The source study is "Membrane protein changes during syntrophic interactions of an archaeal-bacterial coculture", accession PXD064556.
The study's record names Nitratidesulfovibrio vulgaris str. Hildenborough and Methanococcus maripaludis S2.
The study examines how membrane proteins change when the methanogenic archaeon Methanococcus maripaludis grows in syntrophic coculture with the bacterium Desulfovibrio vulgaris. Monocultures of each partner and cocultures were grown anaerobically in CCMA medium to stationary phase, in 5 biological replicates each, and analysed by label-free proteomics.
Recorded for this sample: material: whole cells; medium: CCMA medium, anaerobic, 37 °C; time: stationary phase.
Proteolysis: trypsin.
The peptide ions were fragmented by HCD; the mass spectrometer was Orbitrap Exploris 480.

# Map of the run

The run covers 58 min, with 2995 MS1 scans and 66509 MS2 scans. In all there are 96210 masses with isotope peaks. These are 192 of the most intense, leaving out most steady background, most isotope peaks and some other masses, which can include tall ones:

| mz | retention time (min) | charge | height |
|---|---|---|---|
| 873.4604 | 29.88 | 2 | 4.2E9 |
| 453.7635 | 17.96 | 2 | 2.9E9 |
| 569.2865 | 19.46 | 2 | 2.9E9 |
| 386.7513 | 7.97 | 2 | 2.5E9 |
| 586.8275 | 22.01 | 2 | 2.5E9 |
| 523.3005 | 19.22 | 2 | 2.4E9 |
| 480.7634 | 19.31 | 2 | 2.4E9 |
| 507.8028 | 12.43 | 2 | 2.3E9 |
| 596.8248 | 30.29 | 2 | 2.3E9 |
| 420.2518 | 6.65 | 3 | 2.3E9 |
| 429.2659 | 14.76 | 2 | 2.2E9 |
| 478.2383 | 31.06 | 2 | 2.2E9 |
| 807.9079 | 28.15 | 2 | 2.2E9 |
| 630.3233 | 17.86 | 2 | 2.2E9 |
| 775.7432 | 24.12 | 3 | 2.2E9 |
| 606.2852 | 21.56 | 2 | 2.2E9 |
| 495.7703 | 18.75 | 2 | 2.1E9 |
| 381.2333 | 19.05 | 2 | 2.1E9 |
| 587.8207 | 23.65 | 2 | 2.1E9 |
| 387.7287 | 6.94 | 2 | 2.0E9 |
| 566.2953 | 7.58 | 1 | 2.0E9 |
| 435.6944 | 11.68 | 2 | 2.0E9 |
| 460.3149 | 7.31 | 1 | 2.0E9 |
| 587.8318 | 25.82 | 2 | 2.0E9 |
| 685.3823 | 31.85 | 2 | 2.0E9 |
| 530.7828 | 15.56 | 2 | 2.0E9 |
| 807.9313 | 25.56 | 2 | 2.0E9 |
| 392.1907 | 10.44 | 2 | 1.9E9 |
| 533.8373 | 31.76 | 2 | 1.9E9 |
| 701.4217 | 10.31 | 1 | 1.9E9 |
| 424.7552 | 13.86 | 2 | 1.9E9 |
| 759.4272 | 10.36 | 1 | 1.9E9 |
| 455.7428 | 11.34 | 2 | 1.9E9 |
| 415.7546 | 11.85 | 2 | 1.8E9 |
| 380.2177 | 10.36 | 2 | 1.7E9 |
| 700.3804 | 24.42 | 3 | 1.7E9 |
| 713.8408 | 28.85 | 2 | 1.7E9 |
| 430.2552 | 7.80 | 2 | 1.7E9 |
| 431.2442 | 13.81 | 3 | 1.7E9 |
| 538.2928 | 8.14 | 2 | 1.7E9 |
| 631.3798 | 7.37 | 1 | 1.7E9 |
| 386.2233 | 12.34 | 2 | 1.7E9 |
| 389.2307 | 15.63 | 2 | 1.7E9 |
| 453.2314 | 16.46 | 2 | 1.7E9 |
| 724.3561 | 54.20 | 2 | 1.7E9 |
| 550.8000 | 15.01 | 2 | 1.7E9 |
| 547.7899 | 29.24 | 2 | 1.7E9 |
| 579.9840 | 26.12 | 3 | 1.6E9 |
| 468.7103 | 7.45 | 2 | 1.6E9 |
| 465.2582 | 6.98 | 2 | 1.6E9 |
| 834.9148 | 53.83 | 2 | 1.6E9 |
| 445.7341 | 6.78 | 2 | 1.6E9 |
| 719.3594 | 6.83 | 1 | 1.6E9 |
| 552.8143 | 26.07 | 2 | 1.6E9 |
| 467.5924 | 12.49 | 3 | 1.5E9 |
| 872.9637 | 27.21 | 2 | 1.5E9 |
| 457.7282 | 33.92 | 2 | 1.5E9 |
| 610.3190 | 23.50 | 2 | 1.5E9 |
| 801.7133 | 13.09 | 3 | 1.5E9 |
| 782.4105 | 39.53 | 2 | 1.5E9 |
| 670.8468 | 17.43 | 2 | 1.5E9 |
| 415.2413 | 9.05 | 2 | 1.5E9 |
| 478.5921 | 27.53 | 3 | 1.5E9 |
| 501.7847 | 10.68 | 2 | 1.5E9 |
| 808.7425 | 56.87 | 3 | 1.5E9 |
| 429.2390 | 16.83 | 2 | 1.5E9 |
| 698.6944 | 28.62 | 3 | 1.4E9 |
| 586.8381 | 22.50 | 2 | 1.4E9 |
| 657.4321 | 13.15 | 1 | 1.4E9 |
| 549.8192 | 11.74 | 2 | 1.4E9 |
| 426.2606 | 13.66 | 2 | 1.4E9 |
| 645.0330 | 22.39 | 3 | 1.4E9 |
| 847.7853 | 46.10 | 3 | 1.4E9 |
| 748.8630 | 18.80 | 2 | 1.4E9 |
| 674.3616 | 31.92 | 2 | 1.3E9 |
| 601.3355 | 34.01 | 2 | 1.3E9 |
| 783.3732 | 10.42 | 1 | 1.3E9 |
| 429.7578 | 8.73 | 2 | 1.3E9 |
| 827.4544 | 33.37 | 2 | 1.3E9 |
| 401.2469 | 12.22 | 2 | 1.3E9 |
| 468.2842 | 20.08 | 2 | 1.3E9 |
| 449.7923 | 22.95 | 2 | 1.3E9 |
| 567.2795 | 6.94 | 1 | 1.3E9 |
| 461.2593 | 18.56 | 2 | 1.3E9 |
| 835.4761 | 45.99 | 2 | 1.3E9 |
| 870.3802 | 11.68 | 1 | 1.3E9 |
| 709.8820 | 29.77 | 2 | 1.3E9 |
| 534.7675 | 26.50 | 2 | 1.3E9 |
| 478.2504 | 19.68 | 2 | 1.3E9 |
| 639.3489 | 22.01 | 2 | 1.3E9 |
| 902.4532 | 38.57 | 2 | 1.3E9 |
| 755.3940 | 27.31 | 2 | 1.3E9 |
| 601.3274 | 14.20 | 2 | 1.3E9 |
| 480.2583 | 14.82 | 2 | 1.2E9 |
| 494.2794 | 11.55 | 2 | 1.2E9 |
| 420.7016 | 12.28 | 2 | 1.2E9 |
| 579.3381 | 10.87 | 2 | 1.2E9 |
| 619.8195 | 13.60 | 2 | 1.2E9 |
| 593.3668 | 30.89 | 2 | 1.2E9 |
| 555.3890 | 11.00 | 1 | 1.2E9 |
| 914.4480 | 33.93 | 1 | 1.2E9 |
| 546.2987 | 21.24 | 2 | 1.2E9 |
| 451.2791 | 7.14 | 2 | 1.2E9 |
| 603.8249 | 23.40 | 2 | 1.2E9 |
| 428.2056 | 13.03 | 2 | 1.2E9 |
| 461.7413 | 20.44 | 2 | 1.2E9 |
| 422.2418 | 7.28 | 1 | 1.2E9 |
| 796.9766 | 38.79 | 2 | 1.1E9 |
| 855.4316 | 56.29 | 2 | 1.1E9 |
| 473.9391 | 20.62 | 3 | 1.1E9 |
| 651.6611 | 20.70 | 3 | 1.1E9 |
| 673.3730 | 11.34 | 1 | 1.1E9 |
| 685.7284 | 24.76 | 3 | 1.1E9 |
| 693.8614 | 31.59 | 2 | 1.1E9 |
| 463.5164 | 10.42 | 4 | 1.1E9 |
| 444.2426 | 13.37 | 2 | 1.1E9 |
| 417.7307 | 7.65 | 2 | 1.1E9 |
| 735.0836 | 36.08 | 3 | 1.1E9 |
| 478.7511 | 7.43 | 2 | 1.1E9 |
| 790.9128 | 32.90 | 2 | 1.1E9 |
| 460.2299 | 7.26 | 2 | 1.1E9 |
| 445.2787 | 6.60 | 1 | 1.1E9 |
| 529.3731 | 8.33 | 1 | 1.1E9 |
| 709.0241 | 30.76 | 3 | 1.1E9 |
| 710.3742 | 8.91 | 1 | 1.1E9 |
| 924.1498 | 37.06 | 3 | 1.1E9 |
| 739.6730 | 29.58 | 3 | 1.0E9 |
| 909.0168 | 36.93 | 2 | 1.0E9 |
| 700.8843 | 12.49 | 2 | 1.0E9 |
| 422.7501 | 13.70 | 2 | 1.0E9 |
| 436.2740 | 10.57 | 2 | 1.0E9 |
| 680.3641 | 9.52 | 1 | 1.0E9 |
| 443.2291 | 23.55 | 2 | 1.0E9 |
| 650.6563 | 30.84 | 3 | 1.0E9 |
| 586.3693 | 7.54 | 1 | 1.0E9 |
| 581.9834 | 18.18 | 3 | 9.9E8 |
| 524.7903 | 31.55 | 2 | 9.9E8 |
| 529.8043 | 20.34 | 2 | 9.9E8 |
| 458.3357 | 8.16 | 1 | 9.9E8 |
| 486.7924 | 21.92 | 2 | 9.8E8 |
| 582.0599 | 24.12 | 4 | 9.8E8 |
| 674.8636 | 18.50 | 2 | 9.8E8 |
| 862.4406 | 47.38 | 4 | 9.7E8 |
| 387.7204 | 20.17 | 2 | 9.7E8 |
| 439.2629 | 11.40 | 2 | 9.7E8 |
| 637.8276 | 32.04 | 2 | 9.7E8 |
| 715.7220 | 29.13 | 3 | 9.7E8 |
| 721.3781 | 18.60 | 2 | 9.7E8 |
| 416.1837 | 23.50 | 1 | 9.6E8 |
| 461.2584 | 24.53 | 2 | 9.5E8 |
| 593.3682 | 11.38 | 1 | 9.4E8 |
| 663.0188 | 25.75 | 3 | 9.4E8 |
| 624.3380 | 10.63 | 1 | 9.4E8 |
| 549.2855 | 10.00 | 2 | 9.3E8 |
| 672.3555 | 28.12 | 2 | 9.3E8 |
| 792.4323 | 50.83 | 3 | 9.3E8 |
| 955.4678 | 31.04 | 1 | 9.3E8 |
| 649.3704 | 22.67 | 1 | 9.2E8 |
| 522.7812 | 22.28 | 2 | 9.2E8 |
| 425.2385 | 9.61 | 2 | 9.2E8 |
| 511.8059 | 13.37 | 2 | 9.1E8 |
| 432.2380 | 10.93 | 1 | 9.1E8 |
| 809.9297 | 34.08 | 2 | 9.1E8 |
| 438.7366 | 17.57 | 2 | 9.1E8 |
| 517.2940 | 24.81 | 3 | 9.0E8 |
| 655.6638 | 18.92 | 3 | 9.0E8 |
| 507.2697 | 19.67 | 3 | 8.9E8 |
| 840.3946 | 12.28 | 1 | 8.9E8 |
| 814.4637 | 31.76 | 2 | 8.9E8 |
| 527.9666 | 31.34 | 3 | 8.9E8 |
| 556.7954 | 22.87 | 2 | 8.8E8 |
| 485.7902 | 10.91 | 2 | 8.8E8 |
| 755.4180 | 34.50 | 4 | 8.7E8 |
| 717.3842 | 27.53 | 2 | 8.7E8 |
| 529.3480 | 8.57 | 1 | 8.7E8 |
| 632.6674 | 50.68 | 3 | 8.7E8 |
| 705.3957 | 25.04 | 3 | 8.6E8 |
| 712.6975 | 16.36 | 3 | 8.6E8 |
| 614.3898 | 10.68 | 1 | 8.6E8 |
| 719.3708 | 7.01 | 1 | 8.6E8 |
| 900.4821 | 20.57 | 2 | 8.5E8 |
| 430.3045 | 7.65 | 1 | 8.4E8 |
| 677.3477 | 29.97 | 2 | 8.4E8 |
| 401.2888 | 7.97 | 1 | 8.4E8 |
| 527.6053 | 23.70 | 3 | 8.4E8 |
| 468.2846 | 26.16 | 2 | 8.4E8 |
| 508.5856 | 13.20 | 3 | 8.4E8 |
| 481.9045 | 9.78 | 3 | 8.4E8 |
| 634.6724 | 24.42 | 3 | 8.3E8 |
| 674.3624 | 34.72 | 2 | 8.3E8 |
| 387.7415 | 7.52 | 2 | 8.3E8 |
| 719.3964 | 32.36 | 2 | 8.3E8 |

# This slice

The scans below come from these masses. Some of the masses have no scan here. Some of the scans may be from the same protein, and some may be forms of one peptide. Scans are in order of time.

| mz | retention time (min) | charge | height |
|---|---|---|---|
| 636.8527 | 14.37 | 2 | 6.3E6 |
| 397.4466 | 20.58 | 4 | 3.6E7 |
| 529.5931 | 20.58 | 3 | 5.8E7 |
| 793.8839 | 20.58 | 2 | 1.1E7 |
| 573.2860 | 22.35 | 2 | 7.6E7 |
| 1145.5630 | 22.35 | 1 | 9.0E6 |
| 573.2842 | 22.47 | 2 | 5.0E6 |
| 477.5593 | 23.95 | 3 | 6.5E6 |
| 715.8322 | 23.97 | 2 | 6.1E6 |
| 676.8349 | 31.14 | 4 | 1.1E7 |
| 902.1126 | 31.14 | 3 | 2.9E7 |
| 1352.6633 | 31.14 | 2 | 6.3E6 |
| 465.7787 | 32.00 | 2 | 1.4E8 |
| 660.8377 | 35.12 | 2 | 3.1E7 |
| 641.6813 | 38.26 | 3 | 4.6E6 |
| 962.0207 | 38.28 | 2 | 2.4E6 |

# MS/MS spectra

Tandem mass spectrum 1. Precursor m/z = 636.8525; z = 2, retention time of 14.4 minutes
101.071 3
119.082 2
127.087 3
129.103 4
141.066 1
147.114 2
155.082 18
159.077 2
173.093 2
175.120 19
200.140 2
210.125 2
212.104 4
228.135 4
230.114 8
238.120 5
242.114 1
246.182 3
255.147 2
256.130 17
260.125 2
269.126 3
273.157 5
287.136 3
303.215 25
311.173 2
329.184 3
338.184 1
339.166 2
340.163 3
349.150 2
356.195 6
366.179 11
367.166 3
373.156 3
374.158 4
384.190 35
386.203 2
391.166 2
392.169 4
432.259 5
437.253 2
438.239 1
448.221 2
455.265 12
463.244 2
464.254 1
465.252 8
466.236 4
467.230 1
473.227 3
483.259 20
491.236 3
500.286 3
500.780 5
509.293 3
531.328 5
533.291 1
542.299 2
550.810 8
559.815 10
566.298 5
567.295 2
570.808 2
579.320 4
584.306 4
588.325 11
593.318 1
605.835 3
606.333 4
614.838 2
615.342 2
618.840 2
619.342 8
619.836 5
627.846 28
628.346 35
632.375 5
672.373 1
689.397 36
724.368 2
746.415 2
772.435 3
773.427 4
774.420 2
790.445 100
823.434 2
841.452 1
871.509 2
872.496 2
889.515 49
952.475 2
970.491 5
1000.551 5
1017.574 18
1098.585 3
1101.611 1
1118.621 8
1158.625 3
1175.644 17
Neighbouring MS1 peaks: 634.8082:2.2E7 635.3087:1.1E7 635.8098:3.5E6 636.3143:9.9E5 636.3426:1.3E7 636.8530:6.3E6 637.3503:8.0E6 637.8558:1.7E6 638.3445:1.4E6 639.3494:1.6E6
Candidates: no reliable match

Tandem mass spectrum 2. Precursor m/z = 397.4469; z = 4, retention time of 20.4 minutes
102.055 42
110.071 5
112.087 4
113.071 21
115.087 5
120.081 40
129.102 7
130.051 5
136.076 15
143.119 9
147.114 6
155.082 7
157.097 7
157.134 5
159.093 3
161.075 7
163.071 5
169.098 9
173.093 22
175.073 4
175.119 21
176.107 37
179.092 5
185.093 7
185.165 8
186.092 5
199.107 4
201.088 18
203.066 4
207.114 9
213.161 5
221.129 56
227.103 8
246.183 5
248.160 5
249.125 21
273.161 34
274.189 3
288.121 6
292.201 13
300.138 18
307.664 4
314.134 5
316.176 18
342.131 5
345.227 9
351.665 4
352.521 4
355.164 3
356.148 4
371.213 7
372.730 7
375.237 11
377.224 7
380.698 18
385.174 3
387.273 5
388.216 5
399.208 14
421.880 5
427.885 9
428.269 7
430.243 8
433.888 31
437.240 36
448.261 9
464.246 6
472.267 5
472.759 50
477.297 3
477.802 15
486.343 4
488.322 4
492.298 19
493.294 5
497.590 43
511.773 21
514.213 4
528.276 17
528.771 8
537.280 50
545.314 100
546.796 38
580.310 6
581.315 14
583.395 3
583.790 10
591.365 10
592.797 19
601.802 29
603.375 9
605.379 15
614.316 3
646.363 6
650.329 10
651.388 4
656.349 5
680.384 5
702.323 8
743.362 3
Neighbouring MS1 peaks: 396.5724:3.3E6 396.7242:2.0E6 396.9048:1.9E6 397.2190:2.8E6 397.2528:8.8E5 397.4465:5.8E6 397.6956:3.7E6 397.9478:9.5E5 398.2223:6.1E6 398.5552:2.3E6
Candidates:
#1 AESPEEALEHYRR [99%]
Assigned peaks: y7++ 472.759; y8++ 537.280; immonium E 102.055; y6++ 437.240; y10+++ 433.888; y9++ 601.802; a2 173.093; y1 175.119; y9-H2O++ 592.797; y4++ 316.176; y5++ 380.698; b2 201.088; y8-H2O++ 528.276; immonium Y 136.076; y10++ 650.329; y8-NH3++ 528.771; b3 288.121; y7-NH3++ 464.246; internal ESP 314.134; immonium H 110.071; immonium R-NH3 112.087; b5 514.213; internal PEE 356.148; y4-NH3++ 307.664; b4 385.174; y5-NH3 743.362; y4-NH3 614.316

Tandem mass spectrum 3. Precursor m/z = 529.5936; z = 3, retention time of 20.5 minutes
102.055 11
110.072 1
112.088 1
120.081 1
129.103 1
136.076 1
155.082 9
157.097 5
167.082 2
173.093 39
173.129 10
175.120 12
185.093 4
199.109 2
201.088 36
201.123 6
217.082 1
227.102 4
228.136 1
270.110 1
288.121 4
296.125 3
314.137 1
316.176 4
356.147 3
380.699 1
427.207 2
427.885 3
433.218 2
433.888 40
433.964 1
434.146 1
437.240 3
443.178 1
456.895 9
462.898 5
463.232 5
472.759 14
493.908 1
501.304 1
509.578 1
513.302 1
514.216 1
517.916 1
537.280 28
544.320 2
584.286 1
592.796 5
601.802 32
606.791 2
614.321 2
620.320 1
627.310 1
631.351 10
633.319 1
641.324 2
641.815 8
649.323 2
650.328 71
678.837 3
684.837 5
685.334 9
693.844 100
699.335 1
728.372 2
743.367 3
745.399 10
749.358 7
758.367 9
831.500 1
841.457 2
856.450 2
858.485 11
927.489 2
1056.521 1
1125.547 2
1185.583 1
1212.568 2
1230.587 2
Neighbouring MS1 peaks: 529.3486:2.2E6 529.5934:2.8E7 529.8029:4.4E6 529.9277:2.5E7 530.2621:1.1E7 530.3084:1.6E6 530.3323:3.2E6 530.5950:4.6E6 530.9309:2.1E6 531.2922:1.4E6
The same neutral mass as scan 2, in a different charge state and at about the same time. Recurring here: that scan's y4++, y5++, y6++, y7++, y8++, y9++, y10++ and y10+++.
Candidates:
#1 AESPEEALEHYRR [99%]
Assigned peaks: y11++ 693.844; y10++ 650.328; y10+++ 433.888; a2 173.093; b2 201.088; y9++ 601.802; y8++ 537.280; y7++ 472.759; y1 175.120; immonium E 102.055; y4 631.351; y11-NH3++ 685.334; y12++ 758.367; y10-NH3++ 641.815; y12-H2O++ 749.358; y9-H2O++ 592.796; y11-H2O++ 684.837; y11+++ iso1 463.232; internal SP-CO 157.097; y11+++ 462.898; b3 288.121; y4++ 316.176; internal SP 185.093; internal PE 227.102; internal ESP-H2O 296.125; y5-NH3 743.367; y6++ 437.240; internal PEE 356.147; y4-NH3 614.321; y6-NH3 856.450; internal PE-CO 199.109; y7-NH3 927.489; y10-H2O++ 641.324; internal SP-H2O 167.082; internal ESP 314.137; b5 514.216; y5++ 380.699; internal ES 217.082; y8-NH3 1056.521; immonium Y 136.076; b3-H2O 270.110; immonium R-NH3 112.088; internal ESPE 443.178; immonium H 110.072

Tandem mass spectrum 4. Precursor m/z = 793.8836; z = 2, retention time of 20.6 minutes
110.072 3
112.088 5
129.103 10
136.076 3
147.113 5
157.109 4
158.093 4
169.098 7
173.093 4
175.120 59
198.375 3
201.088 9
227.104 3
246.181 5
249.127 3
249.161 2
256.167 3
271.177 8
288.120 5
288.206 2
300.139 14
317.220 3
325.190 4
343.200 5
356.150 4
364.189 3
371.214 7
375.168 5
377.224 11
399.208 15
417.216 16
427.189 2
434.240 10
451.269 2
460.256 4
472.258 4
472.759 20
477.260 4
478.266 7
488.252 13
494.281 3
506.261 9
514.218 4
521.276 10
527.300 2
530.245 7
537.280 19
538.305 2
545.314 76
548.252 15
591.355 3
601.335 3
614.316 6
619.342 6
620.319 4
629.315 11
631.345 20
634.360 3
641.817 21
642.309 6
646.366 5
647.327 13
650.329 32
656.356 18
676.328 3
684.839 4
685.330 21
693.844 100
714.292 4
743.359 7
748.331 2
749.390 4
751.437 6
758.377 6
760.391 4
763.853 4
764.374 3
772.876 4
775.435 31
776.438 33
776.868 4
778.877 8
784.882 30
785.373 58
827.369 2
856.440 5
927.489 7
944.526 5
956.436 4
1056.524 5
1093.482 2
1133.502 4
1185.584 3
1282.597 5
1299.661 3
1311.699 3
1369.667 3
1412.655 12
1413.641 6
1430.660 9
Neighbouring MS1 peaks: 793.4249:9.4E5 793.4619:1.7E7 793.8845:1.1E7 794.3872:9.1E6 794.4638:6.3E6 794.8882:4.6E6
Same neutral mass as scan 2, in a different charge state and at about the same time. Shared peaks include scan 2's b2, b3, b5, y1, y7++, y8++ and y10++.
Candidates:
#1 AESPEEALEHYRR [99%]
Assigned peaks: y11++ 693.844; y1 175.120; p-NH3++ 785.373; y10++ 650.329; p-H2O++ 784.882; y10-NH3++ 641.817; y11-NH3++ 685.330; y7++ 472.759; y4 631.345; y8++ 537.280; b12 1412.655; b2 201.088; y5-NH3 743.359; y7-NH3 927.489; y12++ 758.377; y4-NH3 614.316; immonium R-NH3 112.088; y8-NH3 1056.524; b3 288.120; y6-NH3 856.440; y3-NH3 477.260; b9 956.436; b5 514.218; y11-H2O++ 684.839; y5 760.391; y1-NH3 158.093; b7 714.292; y1-H2O 157.109; a2 173.093; y11-NH3 1369.667; immonium Y 136.076; immonium H 110.072; y10 1299.661; internal PE 227.104; y9-NH3 1185.584; y3 494.281; b10 1093.482

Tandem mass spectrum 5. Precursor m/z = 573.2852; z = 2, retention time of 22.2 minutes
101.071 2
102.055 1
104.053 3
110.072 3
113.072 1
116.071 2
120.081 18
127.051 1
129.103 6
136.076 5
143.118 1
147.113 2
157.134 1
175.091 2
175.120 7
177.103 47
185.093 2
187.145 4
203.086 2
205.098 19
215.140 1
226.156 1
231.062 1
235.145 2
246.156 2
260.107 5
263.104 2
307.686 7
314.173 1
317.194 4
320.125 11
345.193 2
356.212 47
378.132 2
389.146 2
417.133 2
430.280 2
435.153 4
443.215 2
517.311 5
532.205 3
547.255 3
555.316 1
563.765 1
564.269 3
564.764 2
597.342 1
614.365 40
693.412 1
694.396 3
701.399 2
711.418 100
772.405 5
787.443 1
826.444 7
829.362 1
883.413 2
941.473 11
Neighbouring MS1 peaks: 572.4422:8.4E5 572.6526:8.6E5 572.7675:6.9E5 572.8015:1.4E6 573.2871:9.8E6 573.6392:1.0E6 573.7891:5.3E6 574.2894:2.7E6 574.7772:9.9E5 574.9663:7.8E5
Candidates:
#1 GFDDPPSLAAR [99%]
Assigned peaks: y7 711.418; y7++ 356.212; a2 177.103; y6 614.365; b2 205.098; immonium F 120.081; b3 320.125; y9 941.473; y8 826.444; y1 175.120; y6++ 307.686; y5 517.311; y3 317.194; b4 435.153; y7-NH3 694.396; b5 532.205; internal FD 263.104; internal PS 185.093; internal FDD 378.132; y4 430.280; y2 246.156; y7-H2O 693.412; internal DD 231.062; y6-NH3 597.342

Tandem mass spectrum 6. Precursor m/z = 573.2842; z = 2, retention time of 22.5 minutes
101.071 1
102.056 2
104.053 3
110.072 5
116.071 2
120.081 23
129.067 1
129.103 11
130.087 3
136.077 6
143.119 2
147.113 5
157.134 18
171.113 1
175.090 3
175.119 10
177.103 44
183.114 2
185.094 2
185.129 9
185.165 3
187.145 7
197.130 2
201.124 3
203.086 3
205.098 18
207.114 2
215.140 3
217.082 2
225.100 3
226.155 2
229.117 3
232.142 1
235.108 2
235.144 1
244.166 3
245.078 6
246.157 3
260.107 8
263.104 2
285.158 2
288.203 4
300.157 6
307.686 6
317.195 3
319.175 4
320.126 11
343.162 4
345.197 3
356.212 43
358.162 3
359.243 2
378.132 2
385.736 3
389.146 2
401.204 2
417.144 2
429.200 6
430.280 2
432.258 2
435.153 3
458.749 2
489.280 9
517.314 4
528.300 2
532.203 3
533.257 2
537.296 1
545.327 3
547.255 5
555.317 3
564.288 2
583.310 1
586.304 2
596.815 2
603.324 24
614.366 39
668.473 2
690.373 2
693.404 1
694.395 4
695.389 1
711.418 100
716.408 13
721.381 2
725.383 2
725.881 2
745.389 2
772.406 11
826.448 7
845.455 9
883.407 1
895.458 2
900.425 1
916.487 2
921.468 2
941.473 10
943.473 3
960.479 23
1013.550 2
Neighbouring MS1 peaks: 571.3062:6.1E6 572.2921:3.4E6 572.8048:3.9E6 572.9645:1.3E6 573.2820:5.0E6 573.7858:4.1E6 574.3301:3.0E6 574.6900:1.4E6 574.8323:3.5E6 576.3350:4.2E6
The same precursor as scan 5 and at about the same time. Shared peaks include that scan's y4, y5, y6, y6++, y7, y7++, y8 and y9.
Candidates:
#1 GFDDPPSLAAR [99%]
Assigned peaks: y7 711.418; a2 177.103; y7++ 356.212; y6 614.366; immonium F 120.081; b2 205.098; internal LA-CO 157.134; b3 320.126; y1 175.119; y9 941.473; internal LA 185.129; y8 826.448; y6++ 307.686; y5 517.314; y7-NH3 694.395; y2 246.157; b4 435.153; internal SL 201.124; y3 317.195; b5 532.203; internal FD 263.104; internal FDD 378.132; internal SL-H2O 183.114; y4 430.280; b4-H2O 417.144; internal FD-CO 235.108; internal PS 185.094; y7-H2O 693.404

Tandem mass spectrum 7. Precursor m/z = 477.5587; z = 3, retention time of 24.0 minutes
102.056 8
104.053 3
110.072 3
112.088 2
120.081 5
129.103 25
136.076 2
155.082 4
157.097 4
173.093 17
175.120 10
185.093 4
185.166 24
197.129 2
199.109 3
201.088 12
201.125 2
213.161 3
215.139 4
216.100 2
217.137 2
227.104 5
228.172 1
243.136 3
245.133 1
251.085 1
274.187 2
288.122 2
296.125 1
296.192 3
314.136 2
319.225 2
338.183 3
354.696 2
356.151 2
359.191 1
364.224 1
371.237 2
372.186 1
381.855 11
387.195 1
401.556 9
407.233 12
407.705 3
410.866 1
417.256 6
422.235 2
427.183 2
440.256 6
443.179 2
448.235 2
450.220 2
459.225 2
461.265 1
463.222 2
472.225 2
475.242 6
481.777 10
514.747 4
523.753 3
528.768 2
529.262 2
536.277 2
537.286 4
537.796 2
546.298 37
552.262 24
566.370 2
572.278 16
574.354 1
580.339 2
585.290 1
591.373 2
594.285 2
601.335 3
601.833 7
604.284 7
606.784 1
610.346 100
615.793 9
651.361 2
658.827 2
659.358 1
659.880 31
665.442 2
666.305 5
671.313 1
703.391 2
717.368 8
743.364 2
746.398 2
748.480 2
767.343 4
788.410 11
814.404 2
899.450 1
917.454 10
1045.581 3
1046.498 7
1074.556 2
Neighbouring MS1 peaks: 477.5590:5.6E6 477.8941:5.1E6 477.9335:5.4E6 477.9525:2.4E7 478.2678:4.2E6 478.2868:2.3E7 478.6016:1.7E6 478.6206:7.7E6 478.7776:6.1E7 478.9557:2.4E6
Against scan 4, this peptide measures about 156.10 Da lighter. Shared peaks include scan 4's b2, b3 and y1. Moved by the same mass, divided by the ion's charge: scan 4's y3 to 338.183 (y2 here), y4 to 475.242 (y3 here), y5 to 604.284 (y4 here), y8++ to 459.225 (y7++ here), y10++ to 572.278 (y9++ here).
Candidates:
#1 AESPEEALEHYR [99%]
Assigned peaks: a2 173.093; y9++ 572.278; b2 201.088; y9+++ 381.855; y6 788.410; y7 917.454; y1 175.120; y10++ 615.793; immonium E 102.056; y5 717.368; y4 604.284; y8 1046.498; y3 475.242; y8-H2O++ 514.747; y2 338.183; y8++ 523.753; immonium H 110.072; y7++ 459.225; b3 288.122; y7-H2O++ 450.220; internal ESP 314.136; immonium Y 136.076; internal ESPE 443.179; immonium R-NH3 112.088; internal PEEA 427.183; y10-H2O++ 606.784; y7-H2O 899.450; y5++ 359.191; y11-H2O++ 671.313; internal ESP-H2O 296.125; y10+++ 410.866

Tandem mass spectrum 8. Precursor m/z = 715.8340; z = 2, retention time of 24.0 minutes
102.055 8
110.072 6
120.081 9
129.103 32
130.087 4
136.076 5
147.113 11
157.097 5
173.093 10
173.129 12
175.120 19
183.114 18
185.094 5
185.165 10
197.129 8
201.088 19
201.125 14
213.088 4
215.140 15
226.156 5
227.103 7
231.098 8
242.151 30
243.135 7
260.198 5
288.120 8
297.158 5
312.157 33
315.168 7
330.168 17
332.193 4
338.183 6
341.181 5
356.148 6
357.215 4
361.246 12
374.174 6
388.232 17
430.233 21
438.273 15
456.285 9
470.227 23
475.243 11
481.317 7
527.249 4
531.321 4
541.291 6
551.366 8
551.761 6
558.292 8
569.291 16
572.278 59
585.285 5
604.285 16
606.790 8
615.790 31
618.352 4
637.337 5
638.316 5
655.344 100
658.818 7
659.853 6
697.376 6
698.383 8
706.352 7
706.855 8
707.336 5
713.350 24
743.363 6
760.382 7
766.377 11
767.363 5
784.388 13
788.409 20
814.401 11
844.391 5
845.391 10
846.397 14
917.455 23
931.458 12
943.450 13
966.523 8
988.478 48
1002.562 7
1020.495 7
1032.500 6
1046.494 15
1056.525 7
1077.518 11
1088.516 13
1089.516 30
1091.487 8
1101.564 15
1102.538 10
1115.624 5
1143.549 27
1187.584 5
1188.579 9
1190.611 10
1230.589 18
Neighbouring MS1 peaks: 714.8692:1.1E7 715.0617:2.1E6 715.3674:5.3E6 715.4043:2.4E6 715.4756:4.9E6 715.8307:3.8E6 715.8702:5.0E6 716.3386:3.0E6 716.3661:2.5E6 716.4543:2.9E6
The same neutral mass as scan 7, in a different charge state and at about the same time. Shared peaks include scan 7's y2, y3, y4, y6, y7, y8, y9++ and y10++.
Candidates:
#1 AESPEEALEHYR [99%]
Assigned peaks: y9++ 572.278; y10++ 615.790; y9 1143.549; y7 917.455; y6 788.409; b2 201.088; y1 175.120; y10 1230.589; y4 604.285; y8 1046.494; y3 475.243; a2 173.093; y10-H2O++ 606.790; immonium E 102.055; b3 288.120; immonium H 110.072; y2 338.183; internal PEE 356.148; immonium Y 136.076
Another precursor seems to contribute: GALVGSVMPGEPADK/2 at m/z 714.36, with y1 147.113; b3 242.151; y4 430.233; y7 713.350; y8 844.391

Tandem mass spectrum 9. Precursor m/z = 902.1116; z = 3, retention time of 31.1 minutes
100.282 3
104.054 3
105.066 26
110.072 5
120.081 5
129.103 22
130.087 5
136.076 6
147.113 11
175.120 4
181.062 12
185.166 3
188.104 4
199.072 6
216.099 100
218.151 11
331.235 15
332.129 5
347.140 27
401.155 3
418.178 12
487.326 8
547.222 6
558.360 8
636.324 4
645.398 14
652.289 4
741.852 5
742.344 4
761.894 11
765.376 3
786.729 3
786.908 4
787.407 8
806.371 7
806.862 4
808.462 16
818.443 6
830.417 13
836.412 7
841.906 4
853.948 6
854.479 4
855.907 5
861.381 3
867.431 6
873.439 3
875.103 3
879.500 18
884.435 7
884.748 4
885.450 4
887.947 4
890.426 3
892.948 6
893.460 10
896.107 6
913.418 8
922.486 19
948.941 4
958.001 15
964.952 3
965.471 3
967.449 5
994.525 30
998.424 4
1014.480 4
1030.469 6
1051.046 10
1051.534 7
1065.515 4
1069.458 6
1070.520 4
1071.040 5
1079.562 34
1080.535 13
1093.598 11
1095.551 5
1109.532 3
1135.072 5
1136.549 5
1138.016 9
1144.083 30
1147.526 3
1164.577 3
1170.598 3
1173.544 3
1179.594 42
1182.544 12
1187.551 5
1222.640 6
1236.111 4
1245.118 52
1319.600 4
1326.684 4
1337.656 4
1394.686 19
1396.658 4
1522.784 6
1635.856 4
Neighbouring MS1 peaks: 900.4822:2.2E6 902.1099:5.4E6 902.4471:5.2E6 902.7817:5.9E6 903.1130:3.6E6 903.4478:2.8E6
Candidates:
#1 SQMAEGWAHALKGDEVDAYSAGVLAK [99%]
Assigned peaks: b2 216.099; y24++ 1245.118; y23++ 1179.594; y21++ 1079.562; y10 994.525; y22++ 1144.083; b3 347.140; y1-H2O 129.103; y14 1394.686; y18++ 922.486; y9 879.500; y8 808.462; y19++ 958.001; y3 331.235; y7 645.398; y24+++ 830.417; b4 418.178; b11 1182.544; y11 1093.598; y2 218.151; y15++ 761.894; y1 147.113; y20++ 1051.046; b22++ 1138.016; y5 487.326; y6 558.360; b17++ 913.418; b15++ 806.371; y12 1222.640; y16++ 818.443; b5 547.222; b2-NH3 199.072; immonium Y 136.076; y17++ 853.948; y15 1522.784; b19++ 1030.469; b10 1069.458; p-H2O+++ 896.107; b14++ 741.852; y22-H2O++ 1135.072; y21-NH3++ 1071.040; b16++ 855.907; internal MAE 332.129; b23++ 1187.551; y1-NH3 130.087; immonium H 110.072; a2 188.104; y24-H2O++ 1236.111; y16 1635.856; b18++ 948.941; b9 998.424; y13 1337.656; b4-NH3 401.155; immonium M 104.054; y23-H2O++ 1170.598; y23+++ 786.729

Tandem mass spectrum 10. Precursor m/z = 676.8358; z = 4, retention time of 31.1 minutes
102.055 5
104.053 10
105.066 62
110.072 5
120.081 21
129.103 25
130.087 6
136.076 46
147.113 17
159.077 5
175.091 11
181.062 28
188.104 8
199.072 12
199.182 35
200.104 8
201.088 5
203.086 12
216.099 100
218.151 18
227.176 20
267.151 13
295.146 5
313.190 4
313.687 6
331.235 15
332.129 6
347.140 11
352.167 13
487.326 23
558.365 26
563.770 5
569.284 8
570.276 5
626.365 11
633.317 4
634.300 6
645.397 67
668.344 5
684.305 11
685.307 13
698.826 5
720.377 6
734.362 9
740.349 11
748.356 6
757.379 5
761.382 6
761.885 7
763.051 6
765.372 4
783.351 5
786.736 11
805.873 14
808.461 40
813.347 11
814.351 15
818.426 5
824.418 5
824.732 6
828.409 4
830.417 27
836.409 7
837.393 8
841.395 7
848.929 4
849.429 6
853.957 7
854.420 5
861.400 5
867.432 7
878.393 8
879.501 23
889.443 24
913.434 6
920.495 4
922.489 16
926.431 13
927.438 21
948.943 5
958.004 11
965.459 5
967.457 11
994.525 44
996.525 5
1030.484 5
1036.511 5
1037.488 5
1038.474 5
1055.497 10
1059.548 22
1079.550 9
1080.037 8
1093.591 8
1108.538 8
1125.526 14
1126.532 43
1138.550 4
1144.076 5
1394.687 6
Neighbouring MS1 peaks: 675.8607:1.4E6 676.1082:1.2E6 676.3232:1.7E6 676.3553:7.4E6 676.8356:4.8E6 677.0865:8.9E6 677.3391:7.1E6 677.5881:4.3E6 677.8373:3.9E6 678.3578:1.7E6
The same neutral mass as scan 9, in a different charge state and at about the same time. Shared peaks include scan 9's y14, y17++, y18++, y19++, y21++, y22++, y23+++ and y24+++.
Candidates:
#1 SQMAEGWAHALKGDEVDAYSAGVLAK [99%]
Assigned peaks: b2 216.099; y7 645.397; immonium Y 136.076; y10 994.525; y8 808.461; y24+++ 830.417; y6 558.365; y1-H2O 129.103; y9 879.501; y5 487.326; y2 218.151; y1 147.113; y18++ 922.489; y3 331.235; b2-NH3 199.072; internal MA 203.086; y23+++ 786.736; b3 347.140; internal MA-CO 175.091; y19++ 958.004; immonium M 104.053; y21++ 1079.550; y11 1093.591; a2 188.104; y17++ 853.957; y22+++ 763.051; y14 1394.687; internal MAE 332.129; y1-NH3 130.087; internal AE 201.088; b18++ 948.943; immonium E 102.055; immonium H 110.072; y22++ 1144.076; internal SA 159.077

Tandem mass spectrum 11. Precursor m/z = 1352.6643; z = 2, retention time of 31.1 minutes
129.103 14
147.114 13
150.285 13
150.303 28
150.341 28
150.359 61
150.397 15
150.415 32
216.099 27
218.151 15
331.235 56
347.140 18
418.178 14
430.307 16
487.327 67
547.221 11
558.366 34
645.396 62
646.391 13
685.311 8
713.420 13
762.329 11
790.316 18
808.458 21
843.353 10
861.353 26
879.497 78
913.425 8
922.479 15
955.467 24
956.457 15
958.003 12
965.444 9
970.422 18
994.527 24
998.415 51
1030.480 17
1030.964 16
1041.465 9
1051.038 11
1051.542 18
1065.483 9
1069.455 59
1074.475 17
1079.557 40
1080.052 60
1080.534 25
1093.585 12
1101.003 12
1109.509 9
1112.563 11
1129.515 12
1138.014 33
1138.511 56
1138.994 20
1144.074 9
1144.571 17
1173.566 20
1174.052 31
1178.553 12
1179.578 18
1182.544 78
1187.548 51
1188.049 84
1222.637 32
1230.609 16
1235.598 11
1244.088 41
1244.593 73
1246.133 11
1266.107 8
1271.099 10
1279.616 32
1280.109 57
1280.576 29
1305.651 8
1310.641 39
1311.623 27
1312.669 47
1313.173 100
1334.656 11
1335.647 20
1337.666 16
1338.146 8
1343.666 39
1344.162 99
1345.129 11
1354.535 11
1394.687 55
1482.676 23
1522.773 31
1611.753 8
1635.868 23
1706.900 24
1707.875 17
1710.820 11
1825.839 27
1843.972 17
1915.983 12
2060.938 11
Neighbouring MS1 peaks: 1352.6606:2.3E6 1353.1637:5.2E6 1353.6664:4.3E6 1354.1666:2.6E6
The same neutral mass as scan 10, at another charge and at about the same time. Recurring here: that scan's y9, y10, y11, y14, y18++, y19++, y21++ and y22++.
Candidates:
#1 SQMAEGWAHALKGDEVDAYSAGVLAK [99%]
Assigned peaks: p-NH3++ 1344.162; b23++ iso1 1188.049; y9 879.497; b11 1182.544; b24++ iso1 1244.593; y5 487.327; y7 645.396; y21++ iso1 1080.052; b10 1069.455; b25++ iso1 1280.109; y3 331.235; b22++ iso1 1138.511; y14 1394.687; b9 998.415; b23++ 1187.548; b24++ 1244.088; y21++ 1079.557; p-H2O++ 1343.666; b12 1310.641; y6 558.366; b22++ 1138.014; b25++ 1279.616; y12 1222.637; y15 1522.773; b2 216.099; b17 1825.839; b8 861.353; y10 994.527; y17 1706.900; y16 1635.868; b14 1482.676; y8 808.458; a9 970.422; b7 790.316; b3 347.140; y20++ iso1 1051.542; y23++ 1179.578; b19++ 1030.480; y22++ iso1 1144.571; y18 1843.972; y13 1337.666; y4 430.307; y18++ 922.479; y2 218.151; b4 418.178; y1-H2O 129.103; y1 147.114; b21-NH3++ 1101.003; b22-NH3++ 1129.515; y11 1093.585; b23-H2O++ 1178.553; y19++ 958.003; a7 762.329; b24-NH3++ 1235.598; b5 547.221; y20++ 1051.038; b16 1710.820; b25-NH3++ 1271.099; b8-H2O 843.353; y22++ 1144.074; b21++ 1109.509; a10 1041.465; b20-NH3++ 1065.483; b17++ 913.425; b15 1611.753

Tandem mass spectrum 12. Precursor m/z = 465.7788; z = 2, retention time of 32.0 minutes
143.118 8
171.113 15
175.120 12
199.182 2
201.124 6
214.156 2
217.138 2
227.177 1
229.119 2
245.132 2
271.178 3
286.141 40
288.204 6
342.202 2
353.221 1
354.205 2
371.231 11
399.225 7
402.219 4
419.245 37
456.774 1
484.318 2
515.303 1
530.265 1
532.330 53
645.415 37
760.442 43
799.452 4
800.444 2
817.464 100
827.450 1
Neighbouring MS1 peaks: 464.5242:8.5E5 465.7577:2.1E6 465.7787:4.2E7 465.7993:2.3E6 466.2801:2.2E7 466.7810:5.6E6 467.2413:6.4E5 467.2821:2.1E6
Candidates:
#1 LGDLIMLR [99%]
Assigned peaks: y7 817.464; y4 532.330; y6 760.442; b3 286.141; y3 419.245; y5 645.415; b2 171.113; y1 175.120; a4 371.231; a2 143.118; b4 399.225; y2 288.204; internal DL-CO 201.124; y3-NH3 402.219; y7-H2O 799.452; y2-NH3 271.178; internal IM 245.132; internal IM-CO 217.138; internal DL 229.119; y7-NH3 800.444; internal DLI 342.202; internal LI-CO 199.182; internal LI 227.177; p-H2O++ 456.774; y4-NH3 515.303

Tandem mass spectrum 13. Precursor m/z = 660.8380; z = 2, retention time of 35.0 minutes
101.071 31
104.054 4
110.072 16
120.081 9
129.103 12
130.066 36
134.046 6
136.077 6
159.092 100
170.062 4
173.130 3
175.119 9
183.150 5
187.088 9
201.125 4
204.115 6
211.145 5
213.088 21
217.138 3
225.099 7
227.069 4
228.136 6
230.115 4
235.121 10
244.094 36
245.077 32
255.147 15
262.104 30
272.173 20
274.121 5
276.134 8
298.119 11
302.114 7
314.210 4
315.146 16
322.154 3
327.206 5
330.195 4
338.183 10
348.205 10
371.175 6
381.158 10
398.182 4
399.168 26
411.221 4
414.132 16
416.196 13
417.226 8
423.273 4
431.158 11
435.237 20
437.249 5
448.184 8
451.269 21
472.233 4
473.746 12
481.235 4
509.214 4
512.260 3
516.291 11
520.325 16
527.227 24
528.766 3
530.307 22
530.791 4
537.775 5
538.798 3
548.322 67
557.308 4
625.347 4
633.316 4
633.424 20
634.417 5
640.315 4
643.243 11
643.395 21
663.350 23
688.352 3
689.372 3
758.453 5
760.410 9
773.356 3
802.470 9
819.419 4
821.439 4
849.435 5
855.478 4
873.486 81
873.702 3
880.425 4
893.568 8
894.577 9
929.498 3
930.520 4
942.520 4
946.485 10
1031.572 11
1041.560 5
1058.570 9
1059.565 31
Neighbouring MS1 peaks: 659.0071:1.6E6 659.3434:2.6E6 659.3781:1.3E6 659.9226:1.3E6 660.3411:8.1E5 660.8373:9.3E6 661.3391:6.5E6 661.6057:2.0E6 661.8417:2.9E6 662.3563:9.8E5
Candidates:
#1 LPHSLLPDWQD [99%]
Assigned peaks: immonium W 159.092; b8 873.486; b5 548.322; y2-H2O 244.094; y2-NH3 245.077; b9 1059.565; immonium Q 101.071; y2 262.104; internal PDW 399.168; internal PDWQ 527.227; b5-H2O 530.307; internal HSLL 451.269; internal PD 213.088; b6-H2O 643.395; b4 435.237; a5 520.325; internal WQ 315.146; immonium H 110.072; a9 1031.572; y5-NH3 643.243; y3-NH3 431.158; internal PH 235.121; internal HSL 338.183; b3 348.205; y3 448.184; b4-H2O 417.226; internal DW 302.114; internal HS 225.099; y1 134.046; b8++ 437.249; a2 183.150; b9-H2O 1041.560; b2 211.145; b7 758.453; internal DW-CO 274.121; b8-H2O 855.478; b3-H2O 330.195; internal SL 201.125; internal SLL 314.210; internal PHS 322.154; y6 773.356; internal SL-CO 173.130

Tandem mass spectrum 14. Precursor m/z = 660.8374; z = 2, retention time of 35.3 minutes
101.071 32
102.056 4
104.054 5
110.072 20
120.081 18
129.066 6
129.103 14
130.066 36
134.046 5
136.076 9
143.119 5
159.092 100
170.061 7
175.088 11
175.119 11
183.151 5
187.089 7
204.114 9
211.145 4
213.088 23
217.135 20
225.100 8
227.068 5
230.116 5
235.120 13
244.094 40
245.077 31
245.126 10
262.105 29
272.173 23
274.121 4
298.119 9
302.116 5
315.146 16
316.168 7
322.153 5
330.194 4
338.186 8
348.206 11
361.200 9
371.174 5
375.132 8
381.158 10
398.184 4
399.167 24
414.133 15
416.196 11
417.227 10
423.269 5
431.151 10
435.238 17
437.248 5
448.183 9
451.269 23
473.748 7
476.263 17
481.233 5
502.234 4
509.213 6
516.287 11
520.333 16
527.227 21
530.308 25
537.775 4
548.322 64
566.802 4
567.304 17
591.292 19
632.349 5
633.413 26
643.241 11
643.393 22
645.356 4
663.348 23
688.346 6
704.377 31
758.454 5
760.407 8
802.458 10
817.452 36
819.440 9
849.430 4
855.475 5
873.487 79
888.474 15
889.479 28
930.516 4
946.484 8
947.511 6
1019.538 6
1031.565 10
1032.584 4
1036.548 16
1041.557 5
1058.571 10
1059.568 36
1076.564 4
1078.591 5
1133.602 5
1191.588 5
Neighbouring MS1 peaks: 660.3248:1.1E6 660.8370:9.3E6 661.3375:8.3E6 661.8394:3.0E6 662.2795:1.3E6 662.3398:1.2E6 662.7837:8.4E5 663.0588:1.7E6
Same precursor as scan 13 and at about the same time. Recurring here: that scan's b5, b7, b8, b8++, b9, y1, y2 and y3.
Candidates:
#1 LPHSLLPDWQD [99%]
Assigned peaks: immonium W 159.092; b8 873.487; b5 548.322; y2-H2O 244.094; b9 1059.568; immonium Q 101.071; y2-NH3 245.077; y2 262.105; b5-H2O 530.308; internal PDW 399.167; internal HSLL 451.269; b6-H2O 643.393; internal PDWQ 527.227; immonium H 110.072; b4 435.238; b3 348.206; y5-NH3 643.241; b4-H2O 417.227; y3 448.183; internal HSL 338.186; y1 134.046; internal PHS 322.153; a2 183.151; b8-H2O 855.475; b7 758.454; b9-H2O 1041.557; b8++ 437.248; b3-H2O 330.194; b2 211.145

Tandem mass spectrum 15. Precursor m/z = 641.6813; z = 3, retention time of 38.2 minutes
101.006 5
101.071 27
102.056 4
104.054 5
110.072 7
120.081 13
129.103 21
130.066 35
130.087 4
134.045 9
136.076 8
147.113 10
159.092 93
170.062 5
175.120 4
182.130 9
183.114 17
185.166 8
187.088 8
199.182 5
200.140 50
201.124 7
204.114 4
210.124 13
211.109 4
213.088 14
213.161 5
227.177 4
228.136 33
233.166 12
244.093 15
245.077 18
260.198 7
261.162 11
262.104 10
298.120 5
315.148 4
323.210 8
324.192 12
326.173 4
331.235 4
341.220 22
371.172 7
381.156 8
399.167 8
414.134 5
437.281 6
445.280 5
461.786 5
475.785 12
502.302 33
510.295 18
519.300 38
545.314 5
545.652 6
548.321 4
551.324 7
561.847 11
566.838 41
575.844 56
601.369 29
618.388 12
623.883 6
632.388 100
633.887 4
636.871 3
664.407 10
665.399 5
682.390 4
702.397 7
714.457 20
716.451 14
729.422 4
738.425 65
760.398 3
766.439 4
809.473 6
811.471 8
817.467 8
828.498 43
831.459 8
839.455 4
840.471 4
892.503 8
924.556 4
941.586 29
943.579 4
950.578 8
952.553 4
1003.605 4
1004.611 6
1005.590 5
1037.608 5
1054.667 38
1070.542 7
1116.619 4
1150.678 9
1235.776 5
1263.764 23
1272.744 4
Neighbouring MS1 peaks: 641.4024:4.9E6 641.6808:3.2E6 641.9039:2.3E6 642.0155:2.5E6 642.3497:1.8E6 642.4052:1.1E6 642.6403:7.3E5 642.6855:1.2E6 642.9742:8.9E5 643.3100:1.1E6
Compared with scan 13, the neutral mass is about 602.36 Da heavier. Recurring here: that scan's y1 and y2. Moved by the same mass, divided by the ion's charge: scan 13's b5 to 1150.678 (b10 here), b8++ to 738.425 (b13++ here).
Candidates:
#1 LFVSRLPHSLLPDWQD [99%]
Assigned peaks: b11++ 632.388; immonium W 159.092; b13++ 738.425; b10++ 575.844; b10-H2O++ 566.838; b9++ 519.300; immonium Q 101.071; b11 1263.764; y2-NH3 245.077; b9-H2O++ 510.295; internal SL-H2O 183.114; y2-H2O 244.093; internal PD 213.088; b6 716.451; immonium F 120.081; a2 233.166; b8++ 475.785; b2 261.162; y2 262.104; b10 1150.678; y1 134.045; internal PDW 399.167; b14++ 831.459; immonium H 110.072; internal SL 201.124; a11 1235.776; internal LL-CO 199.182; internal LPD 326.173; b13-H2O++ 729.422; internal WQ 315.148; internal LL 227.177; internal PHSLL 548.321
Another precursor seems to contribute: QVLLNLVGNALK/2 at m/z 641.40, with y1 147.113; b2 228.136; y2 260.198; y3 331.235; b3 341.220; y4 445.280; y5 502.302; y6 601.369; y7 714.457; y8 828.498; y9 941.586; y10 1054.667

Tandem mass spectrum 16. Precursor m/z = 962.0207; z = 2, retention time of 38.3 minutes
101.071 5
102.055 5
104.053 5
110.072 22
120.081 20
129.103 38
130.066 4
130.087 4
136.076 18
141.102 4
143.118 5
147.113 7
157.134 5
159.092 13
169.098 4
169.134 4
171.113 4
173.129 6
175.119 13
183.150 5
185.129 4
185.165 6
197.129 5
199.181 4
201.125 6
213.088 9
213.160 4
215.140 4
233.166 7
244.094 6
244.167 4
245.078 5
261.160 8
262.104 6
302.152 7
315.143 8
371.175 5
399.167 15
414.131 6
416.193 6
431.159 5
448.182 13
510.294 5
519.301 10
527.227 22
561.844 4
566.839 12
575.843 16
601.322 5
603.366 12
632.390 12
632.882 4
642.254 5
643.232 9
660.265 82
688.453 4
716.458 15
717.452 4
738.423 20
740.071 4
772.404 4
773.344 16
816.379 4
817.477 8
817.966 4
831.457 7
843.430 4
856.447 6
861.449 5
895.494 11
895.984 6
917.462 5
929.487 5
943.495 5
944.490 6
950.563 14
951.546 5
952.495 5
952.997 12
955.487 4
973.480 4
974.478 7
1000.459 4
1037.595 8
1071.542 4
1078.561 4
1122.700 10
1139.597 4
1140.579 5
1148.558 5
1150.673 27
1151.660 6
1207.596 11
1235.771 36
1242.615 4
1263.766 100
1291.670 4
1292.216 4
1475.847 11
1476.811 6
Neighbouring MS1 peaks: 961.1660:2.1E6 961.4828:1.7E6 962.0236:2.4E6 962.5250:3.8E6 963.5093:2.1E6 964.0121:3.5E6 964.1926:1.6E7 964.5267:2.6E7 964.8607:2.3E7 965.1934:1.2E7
The same neutral mass as scan 15, at another charge and at about the same time. Shared peaks include scan 15's b9++, b10, b10++, b11, b11++, b13++, b14++ and y2.
Candidates:
#1 LFVSRLPHSLLPDWQD [99%]
Assigned peaks: b11 1263.766; y5 660.265; a11 1235.771; b10 1150.673; internal PDWQ 527.227; immonium H 110.072; immonium F 120.081; b13++ 738.423; b10++ 575.843; y6 773.344; b6 716.458; internal PDW 399.167; b8 950.563; y3 448.182; immonium W 159.092; b10-H2O++ 566.839; b5 603.366; p-H2O++ 952.997; b11++ 632.390; b13 1475.847; b15++ 895.494; y10 1207.596; b9++ 519.301; y5-NH3 643.232; internal PD 213.088; b9 1037.595; b2 261.160; a2 233.166; b14++ 831.457; y2 262.104; internal SL 201.125; internal SL-CO 173.129; y2-H2O 244.094; y3-NH3 431.159; y5-H2O 642.254; immonium Q 101.071; b9-H2O++ 510.294; y2-NH3 245.078; y8 973.480; a6 688.453

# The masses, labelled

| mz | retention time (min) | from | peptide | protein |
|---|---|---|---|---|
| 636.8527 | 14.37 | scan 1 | unknown | - |
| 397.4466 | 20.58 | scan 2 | AESPEEALEHYRR | arsC |
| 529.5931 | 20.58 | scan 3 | AESPEEALEHYRR | arsC |
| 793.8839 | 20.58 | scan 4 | AESPEEALEHYRR | arsC |
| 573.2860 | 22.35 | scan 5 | GFDDPPSLAAR | arsC |
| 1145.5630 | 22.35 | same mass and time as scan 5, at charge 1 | GFDDPPSLAAR | arsC |
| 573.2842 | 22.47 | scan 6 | GFDDPPSLAAR | arsC |
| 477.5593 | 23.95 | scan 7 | AESPEEALEHYR | arsC |
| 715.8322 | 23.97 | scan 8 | AESPEEALEHYR | arsC |
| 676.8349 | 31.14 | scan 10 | SQMAEGWAHALKGDEVDAYSAGVLAK | arsC |
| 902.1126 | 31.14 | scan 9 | SQMAEGWAHALKGDEVDAYSAGVLAK | arsC |
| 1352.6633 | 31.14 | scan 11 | SQMAEGWAHALKGDEVDAYSAGVLAK | arsC |
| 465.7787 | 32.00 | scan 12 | LGDLIMLR | rps28e |
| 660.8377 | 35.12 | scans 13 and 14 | LPHSLLPDWQD | arsC |
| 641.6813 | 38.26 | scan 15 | LFVSRLPHSLLPDWQD | arsC |
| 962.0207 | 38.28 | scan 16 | LFVSRLPHSLLPDWQD | arsC |

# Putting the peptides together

- Scans 2, 3, 4, 5, 6, 7, 8, 9, 10, 11, 13, 14, 15 and 16: 6 peptides of Arsenate reductase (arsC, Q72BJ0, Nitratidesulfovibrio vulgaris). These scans cover residues 17-42, 102-125 and 132-147 of its 147 residues.